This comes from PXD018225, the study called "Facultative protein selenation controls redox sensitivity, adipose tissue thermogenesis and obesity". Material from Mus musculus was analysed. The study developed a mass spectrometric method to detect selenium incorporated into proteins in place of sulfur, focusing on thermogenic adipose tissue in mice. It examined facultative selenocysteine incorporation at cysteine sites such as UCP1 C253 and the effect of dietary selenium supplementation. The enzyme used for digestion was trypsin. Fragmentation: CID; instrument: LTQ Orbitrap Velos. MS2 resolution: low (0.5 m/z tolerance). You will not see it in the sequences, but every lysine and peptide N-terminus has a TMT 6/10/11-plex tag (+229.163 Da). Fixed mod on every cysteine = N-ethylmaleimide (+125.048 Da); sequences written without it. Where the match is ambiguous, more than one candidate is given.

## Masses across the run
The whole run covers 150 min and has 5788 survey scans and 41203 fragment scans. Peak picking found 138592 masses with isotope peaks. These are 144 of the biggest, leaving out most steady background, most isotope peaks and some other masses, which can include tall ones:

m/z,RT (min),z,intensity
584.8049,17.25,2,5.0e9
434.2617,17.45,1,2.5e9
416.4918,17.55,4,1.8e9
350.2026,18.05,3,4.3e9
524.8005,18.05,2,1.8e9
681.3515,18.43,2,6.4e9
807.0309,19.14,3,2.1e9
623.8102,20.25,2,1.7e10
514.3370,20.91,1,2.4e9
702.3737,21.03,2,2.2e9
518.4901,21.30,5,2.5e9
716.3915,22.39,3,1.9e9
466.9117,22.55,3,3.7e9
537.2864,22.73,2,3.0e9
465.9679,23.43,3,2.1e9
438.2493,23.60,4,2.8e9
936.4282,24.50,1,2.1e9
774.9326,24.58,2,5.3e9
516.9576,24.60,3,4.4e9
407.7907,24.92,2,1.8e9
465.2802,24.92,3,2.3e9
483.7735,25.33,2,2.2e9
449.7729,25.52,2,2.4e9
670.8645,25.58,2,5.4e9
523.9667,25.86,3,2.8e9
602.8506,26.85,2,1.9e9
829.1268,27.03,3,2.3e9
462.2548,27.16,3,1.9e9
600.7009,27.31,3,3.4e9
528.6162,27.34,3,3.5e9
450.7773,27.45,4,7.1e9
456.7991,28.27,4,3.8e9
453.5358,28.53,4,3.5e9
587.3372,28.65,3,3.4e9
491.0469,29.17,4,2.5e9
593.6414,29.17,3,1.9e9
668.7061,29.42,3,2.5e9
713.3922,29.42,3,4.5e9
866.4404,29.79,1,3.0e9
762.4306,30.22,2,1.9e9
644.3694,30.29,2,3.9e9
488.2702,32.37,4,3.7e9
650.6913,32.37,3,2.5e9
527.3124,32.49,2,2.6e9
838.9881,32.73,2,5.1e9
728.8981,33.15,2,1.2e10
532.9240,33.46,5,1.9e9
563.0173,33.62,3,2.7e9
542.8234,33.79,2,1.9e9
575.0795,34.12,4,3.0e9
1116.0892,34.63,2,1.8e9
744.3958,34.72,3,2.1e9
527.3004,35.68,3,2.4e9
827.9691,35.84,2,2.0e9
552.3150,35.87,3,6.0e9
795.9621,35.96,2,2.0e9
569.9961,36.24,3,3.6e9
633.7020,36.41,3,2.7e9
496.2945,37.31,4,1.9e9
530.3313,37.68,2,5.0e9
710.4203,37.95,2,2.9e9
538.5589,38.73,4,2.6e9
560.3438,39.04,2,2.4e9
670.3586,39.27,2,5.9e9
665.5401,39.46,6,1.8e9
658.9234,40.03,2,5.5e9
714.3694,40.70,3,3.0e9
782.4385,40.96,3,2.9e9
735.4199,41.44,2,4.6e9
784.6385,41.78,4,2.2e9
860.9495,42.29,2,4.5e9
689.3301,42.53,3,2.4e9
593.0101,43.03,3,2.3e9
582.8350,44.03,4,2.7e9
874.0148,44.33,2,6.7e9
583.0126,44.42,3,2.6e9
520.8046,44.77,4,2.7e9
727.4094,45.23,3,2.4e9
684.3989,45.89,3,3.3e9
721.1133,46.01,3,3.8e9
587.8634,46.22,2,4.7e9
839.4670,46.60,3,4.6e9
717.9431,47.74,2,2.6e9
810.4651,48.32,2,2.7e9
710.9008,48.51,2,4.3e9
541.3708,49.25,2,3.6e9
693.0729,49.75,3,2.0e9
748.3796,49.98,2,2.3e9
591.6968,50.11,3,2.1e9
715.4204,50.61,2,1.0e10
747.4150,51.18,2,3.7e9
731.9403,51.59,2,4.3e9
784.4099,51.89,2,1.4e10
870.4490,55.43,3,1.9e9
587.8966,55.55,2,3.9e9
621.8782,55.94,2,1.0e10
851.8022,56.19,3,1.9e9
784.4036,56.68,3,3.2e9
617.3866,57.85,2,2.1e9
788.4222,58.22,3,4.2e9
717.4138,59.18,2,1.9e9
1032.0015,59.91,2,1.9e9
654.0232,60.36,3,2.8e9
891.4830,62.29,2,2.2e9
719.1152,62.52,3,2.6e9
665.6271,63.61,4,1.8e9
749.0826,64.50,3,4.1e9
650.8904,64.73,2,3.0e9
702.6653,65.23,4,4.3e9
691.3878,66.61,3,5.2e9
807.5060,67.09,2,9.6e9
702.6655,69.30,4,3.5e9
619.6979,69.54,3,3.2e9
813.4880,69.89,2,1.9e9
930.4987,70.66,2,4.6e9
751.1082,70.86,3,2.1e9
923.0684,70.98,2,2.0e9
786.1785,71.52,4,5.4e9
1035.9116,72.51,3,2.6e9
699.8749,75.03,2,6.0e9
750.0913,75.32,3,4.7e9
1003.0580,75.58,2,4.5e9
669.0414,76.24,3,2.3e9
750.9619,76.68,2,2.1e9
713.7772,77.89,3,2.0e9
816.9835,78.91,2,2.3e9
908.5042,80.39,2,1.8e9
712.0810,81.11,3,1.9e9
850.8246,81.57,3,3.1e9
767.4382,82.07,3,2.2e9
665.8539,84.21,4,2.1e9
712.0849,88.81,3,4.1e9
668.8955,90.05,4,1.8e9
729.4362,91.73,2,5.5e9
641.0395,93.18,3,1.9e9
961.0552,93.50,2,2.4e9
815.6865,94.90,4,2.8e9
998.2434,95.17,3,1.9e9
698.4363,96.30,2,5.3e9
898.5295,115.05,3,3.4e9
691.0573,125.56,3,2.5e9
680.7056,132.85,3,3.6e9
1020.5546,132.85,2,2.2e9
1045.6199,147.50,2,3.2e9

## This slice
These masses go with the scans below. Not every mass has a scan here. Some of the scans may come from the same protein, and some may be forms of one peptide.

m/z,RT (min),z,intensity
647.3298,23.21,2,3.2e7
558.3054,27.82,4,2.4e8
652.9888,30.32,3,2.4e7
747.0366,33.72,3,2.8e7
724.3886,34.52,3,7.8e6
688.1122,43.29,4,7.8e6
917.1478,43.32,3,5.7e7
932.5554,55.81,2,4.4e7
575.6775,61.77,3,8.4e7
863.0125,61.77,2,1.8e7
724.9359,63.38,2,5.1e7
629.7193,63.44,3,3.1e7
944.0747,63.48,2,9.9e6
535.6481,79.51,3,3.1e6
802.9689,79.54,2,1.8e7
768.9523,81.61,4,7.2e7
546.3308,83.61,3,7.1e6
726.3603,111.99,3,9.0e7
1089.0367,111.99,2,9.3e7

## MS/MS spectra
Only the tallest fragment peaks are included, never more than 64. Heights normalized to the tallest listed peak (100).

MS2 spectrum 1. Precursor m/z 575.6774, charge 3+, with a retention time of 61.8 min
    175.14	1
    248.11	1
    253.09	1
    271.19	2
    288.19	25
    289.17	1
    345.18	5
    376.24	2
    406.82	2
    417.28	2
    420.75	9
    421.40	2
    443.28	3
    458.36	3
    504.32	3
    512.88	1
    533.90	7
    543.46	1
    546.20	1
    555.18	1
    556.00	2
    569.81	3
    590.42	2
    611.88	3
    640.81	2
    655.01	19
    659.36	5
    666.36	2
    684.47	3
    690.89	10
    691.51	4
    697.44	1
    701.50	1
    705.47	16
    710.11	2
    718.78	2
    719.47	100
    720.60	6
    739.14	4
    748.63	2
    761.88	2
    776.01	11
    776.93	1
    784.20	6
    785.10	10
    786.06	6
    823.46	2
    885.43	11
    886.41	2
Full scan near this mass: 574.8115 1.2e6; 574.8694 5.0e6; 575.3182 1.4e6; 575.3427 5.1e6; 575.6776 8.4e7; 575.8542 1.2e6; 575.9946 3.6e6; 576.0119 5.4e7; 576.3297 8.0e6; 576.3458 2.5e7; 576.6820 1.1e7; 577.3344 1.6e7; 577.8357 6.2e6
Assignment: DILLRPELEELR
ID confidence: confident
Protein: NADH-cytochrome b5 reductase 3 (Cyb5r3, Q9DCN2)
Fragment annotation: b10(2+) at 719.47, y2 at 288.19, b9(2+) at 655.01, b11(2+) at 776.01, y7 at 885.43, y11(2+) at 690.89, b5(2+) at 420.75, b7(2+) at 533.90, b1 at 345.18, y5 at 659.36, b2 at 458.36, b4 at 684.47, y7(2+) at 443.28, y3 at 417.28, b5-17 at 823.46, y7 M+1 at 886.41

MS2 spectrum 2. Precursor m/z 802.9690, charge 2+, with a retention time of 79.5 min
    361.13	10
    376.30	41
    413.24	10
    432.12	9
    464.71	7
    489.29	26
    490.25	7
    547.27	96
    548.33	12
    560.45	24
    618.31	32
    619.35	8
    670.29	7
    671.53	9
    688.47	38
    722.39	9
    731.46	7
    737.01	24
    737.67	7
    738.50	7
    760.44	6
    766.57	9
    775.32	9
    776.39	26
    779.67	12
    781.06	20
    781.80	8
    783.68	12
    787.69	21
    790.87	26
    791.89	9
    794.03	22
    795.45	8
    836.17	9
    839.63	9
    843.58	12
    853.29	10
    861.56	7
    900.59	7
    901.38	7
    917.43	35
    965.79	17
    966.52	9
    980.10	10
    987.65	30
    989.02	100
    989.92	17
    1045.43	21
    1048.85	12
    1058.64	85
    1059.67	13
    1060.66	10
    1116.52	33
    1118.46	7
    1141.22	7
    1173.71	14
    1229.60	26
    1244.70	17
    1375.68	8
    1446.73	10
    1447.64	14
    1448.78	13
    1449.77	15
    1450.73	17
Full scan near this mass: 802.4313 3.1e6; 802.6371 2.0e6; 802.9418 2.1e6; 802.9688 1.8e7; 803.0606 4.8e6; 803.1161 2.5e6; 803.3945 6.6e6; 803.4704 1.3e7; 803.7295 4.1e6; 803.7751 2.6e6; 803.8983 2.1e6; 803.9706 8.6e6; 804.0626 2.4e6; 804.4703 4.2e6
Assignment: MADAWIQAIK
ID confidence: confident
Protein: Alpha-1,6-mannosylglycoprotein 6-beta-N-acetylglucosaminyltransferase A (Mgat5, Q8R4G6)
Fragment annotation: b3 at 547.27, y7 at 1058.64, y1 at 376.30, y4 at 688.47, b6 at 917.43, b8 at 1116.52, b4 at 618.31, y6 at 987.65, b9 at 1229.60, y2 at 489.29, a5 at 776.39, y3 at 560.45, p-18(2+) at 794.03, b7 at 1045.43, y9 at 1244.70, y8 at 1173.71, y7 M+1 at 1059.67, b3 M+1 at 548.33, b1 at 361.13, b2 at 432.12, b4 M+1 at 619.35, y2 M+1 at 490.25

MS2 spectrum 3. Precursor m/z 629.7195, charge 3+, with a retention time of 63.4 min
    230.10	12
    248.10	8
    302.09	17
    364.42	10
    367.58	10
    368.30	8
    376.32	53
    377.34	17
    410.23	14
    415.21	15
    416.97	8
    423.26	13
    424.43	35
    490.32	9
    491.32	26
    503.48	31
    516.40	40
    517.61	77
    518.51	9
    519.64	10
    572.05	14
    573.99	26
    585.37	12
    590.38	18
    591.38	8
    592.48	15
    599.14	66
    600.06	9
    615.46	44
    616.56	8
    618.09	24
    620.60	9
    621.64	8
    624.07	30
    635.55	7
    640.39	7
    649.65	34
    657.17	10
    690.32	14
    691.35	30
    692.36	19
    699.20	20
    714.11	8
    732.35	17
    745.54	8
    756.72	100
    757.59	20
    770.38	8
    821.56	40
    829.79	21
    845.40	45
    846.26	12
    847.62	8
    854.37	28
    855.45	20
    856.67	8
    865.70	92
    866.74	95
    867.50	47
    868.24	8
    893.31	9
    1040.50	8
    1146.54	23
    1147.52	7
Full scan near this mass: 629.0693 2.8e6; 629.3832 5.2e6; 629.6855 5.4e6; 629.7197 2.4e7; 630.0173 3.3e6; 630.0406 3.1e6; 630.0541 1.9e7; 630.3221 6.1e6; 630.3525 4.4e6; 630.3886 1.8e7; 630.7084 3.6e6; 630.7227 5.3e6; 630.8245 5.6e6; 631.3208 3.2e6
Assignment: FKLWYTVDK
ID confidence: confident
Protein: NADH-cytochrome b5 reductase 3 (Cyb5r3, Q9DCN2)
Fragment annotation: b8(2+) at 756.72, b4(2+) at 517.61, b5(2+) at 599.14, y1 at 376.32, b3(2+) at 424.43, b6(2+) at 649.65, p-18(3+) at 624.07, y4 at 691.35, y5 at 854.37, y2 at 491.32, b7(2+) at 699.20, y5 M+1 at 855.45, y3 at 590.38, y6 at 1040.50, b3 at 847.62, y3 M+1 at 591.38, b6-18(2+) at 640.39

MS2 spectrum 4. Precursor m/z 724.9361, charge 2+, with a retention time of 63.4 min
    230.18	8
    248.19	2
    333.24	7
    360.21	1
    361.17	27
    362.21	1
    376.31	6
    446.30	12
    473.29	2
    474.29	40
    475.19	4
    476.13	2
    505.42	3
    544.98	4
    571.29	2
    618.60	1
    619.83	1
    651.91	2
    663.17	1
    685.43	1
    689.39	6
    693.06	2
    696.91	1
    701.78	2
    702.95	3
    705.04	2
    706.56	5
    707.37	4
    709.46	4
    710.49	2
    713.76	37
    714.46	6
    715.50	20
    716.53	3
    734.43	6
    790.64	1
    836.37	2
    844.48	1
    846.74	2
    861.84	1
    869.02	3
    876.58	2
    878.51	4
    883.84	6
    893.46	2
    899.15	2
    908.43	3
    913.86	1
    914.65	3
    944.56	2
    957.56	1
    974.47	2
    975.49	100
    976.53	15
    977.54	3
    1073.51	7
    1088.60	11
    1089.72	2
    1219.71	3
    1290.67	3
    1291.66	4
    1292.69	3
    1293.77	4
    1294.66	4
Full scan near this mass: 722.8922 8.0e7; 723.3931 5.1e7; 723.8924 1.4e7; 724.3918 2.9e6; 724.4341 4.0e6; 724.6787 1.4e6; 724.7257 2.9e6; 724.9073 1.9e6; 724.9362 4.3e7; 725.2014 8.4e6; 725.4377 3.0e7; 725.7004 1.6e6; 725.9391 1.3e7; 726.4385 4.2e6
Assignment: MIPYPLEK
ID confidence: confident
Protein: Suppressor of tumorigenicity 7 protein-like (St7l, Q8K4P7) (or a close relative)
Fragment annotation: y6 at 975.49, b2 at 474.29, b1 at 361.17, y4 at 715.50, y6 M+1 at 976.53, a2 at 446.30, y7 at 1088.60, b7 at 1073.51, a1 at 333.24, y1 at 376.31, b4 at 734.43, y5 at 878.51, b2 M+1 at 475.19, y7(2+) at 544.98, y2 at 505.42, y4 M+1 at 716.53, b3 at 571.29, y7 M+1 at 1089.72, b6 at 944.56, b1 M+1 at 362.21

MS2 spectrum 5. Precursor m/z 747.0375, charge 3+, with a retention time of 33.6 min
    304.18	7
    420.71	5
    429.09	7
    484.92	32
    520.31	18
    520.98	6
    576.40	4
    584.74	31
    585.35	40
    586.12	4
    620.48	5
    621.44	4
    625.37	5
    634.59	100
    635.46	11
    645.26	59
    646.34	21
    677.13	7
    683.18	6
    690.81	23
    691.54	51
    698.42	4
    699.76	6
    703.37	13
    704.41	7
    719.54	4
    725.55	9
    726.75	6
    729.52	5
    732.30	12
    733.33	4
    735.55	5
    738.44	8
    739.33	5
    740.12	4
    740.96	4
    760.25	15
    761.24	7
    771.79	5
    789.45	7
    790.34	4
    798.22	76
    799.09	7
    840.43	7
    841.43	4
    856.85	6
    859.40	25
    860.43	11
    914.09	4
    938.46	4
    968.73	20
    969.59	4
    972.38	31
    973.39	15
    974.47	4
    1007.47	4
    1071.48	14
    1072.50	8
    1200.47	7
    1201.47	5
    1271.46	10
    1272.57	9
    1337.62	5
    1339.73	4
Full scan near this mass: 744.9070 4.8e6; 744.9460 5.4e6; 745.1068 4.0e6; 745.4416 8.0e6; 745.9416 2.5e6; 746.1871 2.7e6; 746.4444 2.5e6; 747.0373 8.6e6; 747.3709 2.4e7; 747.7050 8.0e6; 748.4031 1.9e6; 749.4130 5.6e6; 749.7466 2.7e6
Assignment: MAGVDHQAEVIVDPEDER
ID confidence: confident
Protein: Bystin (Bysl, O54825)
Fragment annotation: b10(2+) at 634.59, b13(2+) at 798.22, y5 at 645.26, b7(2+) at 484.92, b9(2+) at 584.74, y8 at 972.38, y7 at 859.40, b11(2+) at 690.81, y5 M+1 at 646.34, b16(2+) at 968.73, b8(2+) at 520.31, y8 M+1 at 973.39, y6 at 760.25, y9 at 1071.48, b5 at 703.37, y7 M+1 at 860.43, y11 at 1271.46, y11 M+1 at 1272.57, y9 M+1 at 1072.50, b5 M+1 at 704.41, y2 at 304.18, y6 M+1 at 761.24, b6 at 840.43, y10 at 1200.47, b6(2+) at 420.71, y10 M+1 at 1201.47, b10-18(2+) at 625.37

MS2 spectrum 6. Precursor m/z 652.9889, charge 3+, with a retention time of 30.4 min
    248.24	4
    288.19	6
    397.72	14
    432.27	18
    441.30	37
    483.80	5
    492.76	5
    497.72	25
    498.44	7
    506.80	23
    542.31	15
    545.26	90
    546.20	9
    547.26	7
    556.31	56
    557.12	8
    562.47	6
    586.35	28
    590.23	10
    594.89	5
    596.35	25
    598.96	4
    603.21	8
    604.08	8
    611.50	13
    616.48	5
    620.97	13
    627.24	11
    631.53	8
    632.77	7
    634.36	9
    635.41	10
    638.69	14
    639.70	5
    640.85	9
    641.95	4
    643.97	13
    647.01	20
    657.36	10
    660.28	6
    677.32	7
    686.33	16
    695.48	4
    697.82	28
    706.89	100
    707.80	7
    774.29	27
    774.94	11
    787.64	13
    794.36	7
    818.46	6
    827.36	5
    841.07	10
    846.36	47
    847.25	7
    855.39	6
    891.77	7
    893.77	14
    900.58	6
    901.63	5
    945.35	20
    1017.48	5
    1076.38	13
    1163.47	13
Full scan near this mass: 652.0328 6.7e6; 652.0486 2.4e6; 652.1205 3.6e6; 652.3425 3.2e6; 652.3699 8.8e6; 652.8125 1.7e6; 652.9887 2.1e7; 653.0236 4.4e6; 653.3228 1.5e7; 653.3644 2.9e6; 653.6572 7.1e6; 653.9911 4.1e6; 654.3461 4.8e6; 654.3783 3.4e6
Assignment: LGGEAHSMVWDPSGER
ID confidence: confident
Protein: Aladin (Aaas, P58742)
Fragment annotation: b11(2+) at 706.89, y5 at 545.26, b9(2+) at 556.31, y7 at 846.36, b7(2+) at 441.30, b4 at 586.35, b11-18(2+) at 697.82, b8-18(2+) at 497.72, b8(2+) at 506.80, p-18(3+) at 647.01, y8 at 945.35, y12(2+) at 686.33, b6(2+) at 397.72, y10 at 1163.47, y9 at 1076.38, b5 at 657.36, y5 M+1 at 546.20, y12-18(2+) at 677.32, y7 M+1 at 847.25, b6 at 794.36, b14-18(2+) at 818.46, y6 at 660.28, b14(2+) at 827.36

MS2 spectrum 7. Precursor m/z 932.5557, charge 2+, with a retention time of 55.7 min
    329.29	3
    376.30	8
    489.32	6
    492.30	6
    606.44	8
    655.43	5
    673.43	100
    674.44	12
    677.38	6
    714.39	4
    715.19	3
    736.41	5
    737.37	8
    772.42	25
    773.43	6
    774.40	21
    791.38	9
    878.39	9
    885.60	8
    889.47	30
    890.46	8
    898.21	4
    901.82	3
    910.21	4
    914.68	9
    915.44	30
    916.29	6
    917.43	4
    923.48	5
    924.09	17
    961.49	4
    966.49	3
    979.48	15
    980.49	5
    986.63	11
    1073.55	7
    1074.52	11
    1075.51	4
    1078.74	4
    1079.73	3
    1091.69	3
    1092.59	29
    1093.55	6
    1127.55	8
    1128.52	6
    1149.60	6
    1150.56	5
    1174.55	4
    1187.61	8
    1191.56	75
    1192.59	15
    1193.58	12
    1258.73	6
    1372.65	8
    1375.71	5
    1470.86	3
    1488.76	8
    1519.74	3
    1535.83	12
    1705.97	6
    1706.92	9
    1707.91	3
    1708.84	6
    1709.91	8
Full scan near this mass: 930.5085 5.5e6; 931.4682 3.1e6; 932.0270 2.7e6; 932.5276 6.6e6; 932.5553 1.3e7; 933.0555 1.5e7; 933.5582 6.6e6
Assignment: VYNANSTIVPSLK
ID confidence: confident
Protein: Aladin (Aaas, P58742)
Fragment annotation: y4 at 673.43, b9 at 1191.56, b8 at 1092.59, y5 at 772.42, b5-17 at 774.40, b7 at 979.48, b9 M+1 at 1192.59, y4 M+1 at 674.44, y12 at 1535.83, b8-18 at 1074.52, y7 at 986.63, b6 at 878.39, b5 at 791.38, b3 at 606.44, y6 at 885.60, y1 at 376.30, b12 at 1488.76, y9 at 1187.61, y11 at 1372.65, y8 at 1073.55, b2 at 492.30, y10 at 1258.73, b4 at 677.38, b8 M+1 at 1093.55, y2 at 489.32, y4-18 at 655.43, b11 at 1375.71, b7 M+1 at 980.49, p-18(2+) at 923.48, b9-17 at 1174.55, b7-18 at 961.49, b12-18 at 1470.86, b1 at 329.29

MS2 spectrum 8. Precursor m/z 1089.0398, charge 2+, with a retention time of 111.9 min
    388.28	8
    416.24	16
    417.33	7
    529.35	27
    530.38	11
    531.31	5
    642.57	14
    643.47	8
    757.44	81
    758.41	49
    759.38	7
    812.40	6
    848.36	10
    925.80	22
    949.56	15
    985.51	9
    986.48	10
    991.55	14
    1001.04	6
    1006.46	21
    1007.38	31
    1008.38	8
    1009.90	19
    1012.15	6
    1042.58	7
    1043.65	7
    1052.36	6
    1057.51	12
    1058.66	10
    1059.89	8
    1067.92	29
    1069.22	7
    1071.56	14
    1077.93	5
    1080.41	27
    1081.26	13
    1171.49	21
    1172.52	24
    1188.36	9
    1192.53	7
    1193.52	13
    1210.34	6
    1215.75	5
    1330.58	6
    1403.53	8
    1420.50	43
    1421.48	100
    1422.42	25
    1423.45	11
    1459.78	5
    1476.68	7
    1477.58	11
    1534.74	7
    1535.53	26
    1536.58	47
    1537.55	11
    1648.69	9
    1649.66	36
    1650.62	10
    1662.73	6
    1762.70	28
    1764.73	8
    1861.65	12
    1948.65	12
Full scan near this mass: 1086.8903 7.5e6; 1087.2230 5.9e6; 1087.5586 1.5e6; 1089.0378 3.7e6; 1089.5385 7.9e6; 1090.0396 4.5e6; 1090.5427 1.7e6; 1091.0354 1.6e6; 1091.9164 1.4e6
Assignment: SVLLDCGEGTFGQLCR
ID confidence: confident
Protein: Zinc phosphodiesterase ELAC protein 2 (Elac2, Q80Y81)
Fragment annotation: b5 at 757.44, b5 M+1 at 758.41, y11 at 1420.50, b3 at 529.35, y12 at 1535.53, y8 at 1006.46, b8 at 1171.49, b2 at 416.24, y7 at 949.56, b4 at 642.57, b3 M+1 at 530.38, y6 at 848.36, y13 at 1648.69, b6 at 985.51, y11-17 at 1403.53, a2 at 388.28, b11 at 1476.68, y10 at 1192.53, b7 at 1042.58

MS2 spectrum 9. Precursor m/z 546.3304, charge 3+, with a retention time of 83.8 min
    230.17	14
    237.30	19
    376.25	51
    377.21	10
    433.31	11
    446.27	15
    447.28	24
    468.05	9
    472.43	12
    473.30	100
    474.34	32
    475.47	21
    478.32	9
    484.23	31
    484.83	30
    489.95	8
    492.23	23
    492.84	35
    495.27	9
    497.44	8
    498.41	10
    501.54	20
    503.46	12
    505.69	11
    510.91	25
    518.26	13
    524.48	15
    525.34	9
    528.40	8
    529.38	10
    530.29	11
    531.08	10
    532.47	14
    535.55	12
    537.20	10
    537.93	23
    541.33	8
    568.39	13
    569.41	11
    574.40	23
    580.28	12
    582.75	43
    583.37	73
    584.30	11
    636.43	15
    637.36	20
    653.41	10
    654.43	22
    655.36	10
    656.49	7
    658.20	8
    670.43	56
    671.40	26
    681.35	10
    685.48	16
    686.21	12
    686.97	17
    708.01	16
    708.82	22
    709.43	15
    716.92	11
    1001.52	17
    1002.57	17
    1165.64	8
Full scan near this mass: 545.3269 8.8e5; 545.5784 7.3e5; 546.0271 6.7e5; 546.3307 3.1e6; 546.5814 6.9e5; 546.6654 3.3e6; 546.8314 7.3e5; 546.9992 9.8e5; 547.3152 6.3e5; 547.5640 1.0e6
Assignment: DILVPSFYPK
ID confidence: probable
Protein: Alpha-1,6-mannosylglycoprotein 6-beta-N-acetylglucosaminyltransferase A (Mgat5, Q8R4G6)
Fragment annotation: y2 at 473.30, b4 at 670.43, y1 at 376.25, b8(2+) at 582.75, y2 M+1 at 474.34, y6(2+) at 484.23, b4 M+1 at 671.40, b7(2+) at 501.54, y2(2+) at 237.30, b7 at 1001.52, y3 at 636.43, y1 M+1 at 377.21

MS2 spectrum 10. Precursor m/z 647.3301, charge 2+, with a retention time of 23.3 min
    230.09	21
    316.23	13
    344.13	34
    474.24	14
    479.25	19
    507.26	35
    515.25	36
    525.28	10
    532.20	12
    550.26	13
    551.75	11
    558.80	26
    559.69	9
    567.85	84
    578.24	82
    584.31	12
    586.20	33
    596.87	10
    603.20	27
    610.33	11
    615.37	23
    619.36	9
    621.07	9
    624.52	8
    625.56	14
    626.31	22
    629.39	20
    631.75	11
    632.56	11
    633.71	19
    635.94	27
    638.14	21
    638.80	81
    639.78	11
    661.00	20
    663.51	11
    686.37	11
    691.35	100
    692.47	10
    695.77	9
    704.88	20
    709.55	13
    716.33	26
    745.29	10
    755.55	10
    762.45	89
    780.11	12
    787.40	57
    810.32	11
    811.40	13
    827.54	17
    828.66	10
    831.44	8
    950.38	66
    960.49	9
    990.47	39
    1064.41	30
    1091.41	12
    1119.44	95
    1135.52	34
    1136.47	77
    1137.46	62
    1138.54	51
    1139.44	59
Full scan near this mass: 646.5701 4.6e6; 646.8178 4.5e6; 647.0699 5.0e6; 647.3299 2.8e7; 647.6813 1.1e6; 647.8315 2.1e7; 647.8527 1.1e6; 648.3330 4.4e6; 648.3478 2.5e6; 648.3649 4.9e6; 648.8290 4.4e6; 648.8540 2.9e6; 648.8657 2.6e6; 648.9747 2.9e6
Assignment: NYAIACER
ID confidence: confident
Protein: Protein O-mannosyl-transferase TMEM260 (Tmem260, Q8BMD6)
Fragment annotation: b4 at 691.35, b7 at 1119.44, b5 at 762.45, b3 at 578.24, y7 at 950.38, y6 at 787.40, b6 at 990.47, b2 at 507.26, b1 at 344.13, y4 at 603.20, y5 at 716.33, p-18(2+) at 638.14, a2 at 479.25, a3 at 550.26, a1 at 316.23, y3 at 532.20, b4 M+1 at 692.47, b5-17 at 745.29

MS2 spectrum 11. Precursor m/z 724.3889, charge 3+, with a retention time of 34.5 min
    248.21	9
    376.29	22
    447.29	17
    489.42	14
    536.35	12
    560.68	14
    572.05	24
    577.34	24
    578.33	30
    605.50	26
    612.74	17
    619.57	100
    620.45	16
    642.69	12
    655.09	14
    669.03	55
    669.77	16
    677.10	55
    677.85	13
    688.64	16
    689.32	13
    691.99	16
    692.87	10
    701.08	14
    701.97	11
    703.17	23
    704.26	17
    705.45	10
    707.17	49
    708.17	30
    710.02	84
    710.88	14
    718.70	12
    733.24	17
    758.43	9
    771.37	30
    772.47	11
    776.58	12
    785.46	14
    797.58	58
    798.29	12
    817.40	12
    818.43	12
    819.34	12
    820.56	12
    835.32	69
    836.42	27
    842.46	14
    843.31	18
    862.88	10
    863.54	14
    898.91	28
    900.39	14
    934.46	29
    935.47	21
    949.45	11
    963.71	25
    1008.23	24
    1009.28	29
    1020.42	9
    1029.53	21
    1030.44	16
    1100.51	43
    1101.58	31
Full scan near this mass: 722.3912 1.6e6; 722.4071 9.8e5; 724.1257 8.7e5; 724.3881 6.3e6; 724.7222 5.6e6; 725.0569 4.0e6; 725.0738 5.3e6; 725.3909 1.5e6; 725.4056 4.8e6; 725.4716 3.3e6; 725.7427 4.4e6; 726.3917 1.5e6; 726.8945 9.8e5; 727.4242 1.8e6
Assignment: EVVVDEEAHVQEMAK
ID confidence: confident
Protein: Protein FAM185A (Fam185a, Q7TPD2)
Fragment annotation: b9(2+) at 619.57, y5 at 835.32, b12(2+) at 797.58, b10(2+) at 669.03, y4 at 707.17, b8 at 1100.51, b8 M+1 at 1101.58, y3 at 578.33, b5 at 771.37, y6 at 934.46, y5 M+1 at 836.42, y8(2+) or y13(3+) at 572.05, y1 at 376.29, b7 at 1029.53, y6 M+1 at 935.47, y2 at 447.29, b7 M+1 at 1030.44, y10(2+) at 701.08, b6 at 900.39, y4-18 at 689.32, y5-18 at 817.40, y7(2+) at 536.35, b5 M+1 at 772.47, b13(2+) at 862.88, y11(2+) at 758.43

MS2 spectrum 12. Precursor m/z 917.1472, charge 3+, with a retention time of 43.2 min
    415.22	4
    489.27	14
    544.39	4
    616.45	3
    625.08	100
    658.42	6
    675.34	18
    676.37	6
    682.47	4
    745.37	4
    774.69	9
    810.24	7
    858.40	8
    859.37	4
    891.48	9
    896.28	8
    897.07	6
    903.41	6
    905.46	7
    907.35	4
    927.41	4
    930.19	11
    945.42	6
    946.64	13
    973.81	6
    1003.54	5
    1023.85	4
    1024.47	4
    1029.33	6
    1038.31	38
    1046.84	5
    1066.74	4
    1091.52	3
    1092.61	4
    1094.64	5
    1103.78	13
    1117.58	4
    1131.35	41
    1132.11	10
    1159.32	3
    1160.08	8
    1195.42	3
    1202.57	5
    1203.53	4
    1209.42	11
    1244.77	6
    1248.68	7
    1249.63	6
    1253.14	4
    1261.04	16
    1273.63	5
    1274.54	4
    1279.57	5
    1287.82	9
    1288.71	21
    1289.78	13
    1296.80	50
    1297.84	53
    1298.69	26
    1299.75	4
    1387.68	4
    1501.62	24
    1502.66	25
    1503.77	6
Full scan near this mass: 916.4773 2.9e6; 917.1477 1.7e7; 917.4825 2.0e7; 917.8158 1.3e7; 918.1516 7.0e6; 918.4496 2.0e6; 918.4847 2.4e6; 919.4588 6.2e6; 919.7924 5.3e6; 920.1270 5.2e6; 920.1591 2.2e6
Assignment: GQENSLSWAALDKSEGEGVASR
ID confidence: confident
Protein: 5'-3' exoribonuclease 1 (Xrn1, P97789)
Fragment annotation: y10(2+) at 625.08, b17(2+) or b8 at 1131.35, b15(2+) at 1038.31, b12 M+1 at 1502.66, b12 at 1501.62, y7 at 675.34, y5 at 489.27, y16(2+) at 946.64, y19(2+) at 1103.78, b19(2+) at 1209.42, b13(2+) at 930.19, y9 at 891.48, y13(2+) at 774.69, b18(2+) at 1160.08, b6 at 858.40, y10 at 1248.68, y7 M+1 at 676.37, b7 at 945.42, y10 M+1 at 1249.63, b20(2+) at 1244.77, b10 at 1273.63, b9 at 1202.57, b9 M+1 at 1203.53, b3 at 544.39, b10 M+1 at 1274.54, y11(2+) at 682.47, b16(2+) at 1066.74, b6 M+1 at 859.37, b5 at 745.37, b7-18 at 927.41

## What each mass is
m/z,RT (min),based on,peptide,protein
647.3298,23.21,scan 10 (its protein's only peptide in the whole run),NYAIACER,Tmem260 (rests on one peptide)
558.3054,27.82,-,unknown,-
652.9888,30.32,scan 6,LGGEAHSMVWDPSGER,Aaas
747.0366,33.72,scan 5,MAGVDHQAEVIVDPEDER,Bysl
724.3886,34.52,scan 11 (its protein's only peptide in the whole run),EVVVDEEAHVQEMAK,Fam185a (rests on one peptide)
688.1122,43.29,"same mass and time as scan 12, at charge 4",GQENSLSWAALDKSEGEGVASR,Xrn1
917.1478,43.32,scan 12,GQENSLSWAALDKSEGEGVASR,Xrn1
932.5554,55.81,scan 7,VYNANSTIVPSLK,Aaas
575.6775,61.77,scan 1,DILLRPELEELR,Cyb5r3
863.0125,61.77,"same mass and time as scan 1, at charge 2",DILLRPELEELR,Cyb5r3
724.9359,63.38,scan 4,MIPYPLEK,St7l (or a close relative)
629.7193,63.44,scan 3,FKLWYTVDK,Cyb5r3
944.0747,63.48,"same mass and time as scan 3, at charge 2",FKLWYTVDK,Cyb5r3
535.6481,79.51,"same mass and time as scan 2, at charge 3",MADAWIQAIK,Mgat5
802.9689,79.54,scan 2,MADAWIQAIK,Mgat5
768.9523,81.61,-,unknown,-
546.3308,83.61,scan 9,DILVPSFYPK,Mgat5
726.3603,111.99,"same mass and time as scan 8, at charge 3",SVLLDCGEGTFGQLCR,Elac2
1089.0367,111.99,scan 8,SVLLDCGEGTFGQLCR,Elac2

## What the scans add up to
- Scans 1 and 3: 2 peptides of NADH-cytochrome b5 reductase 3 (Cyb5r3, Q9DCN2). These scans cover residues 215-226 and 233-241 of its 301 residues.
- Scans 2 and 9: 2 peptides of Alpha-1,6-mannosylglycoprotein 6-beta-N-acetylglucosaminyltransferase A (Mgat5, Q8R4G6). These scans cover residues 244-253 and 688-697 of its 740 residues.
- Scans 6 and 7: 2 peptides of Aladin (Aaas, P58742). These scans cover residues 177-189 and 395-410 of its 546 residues.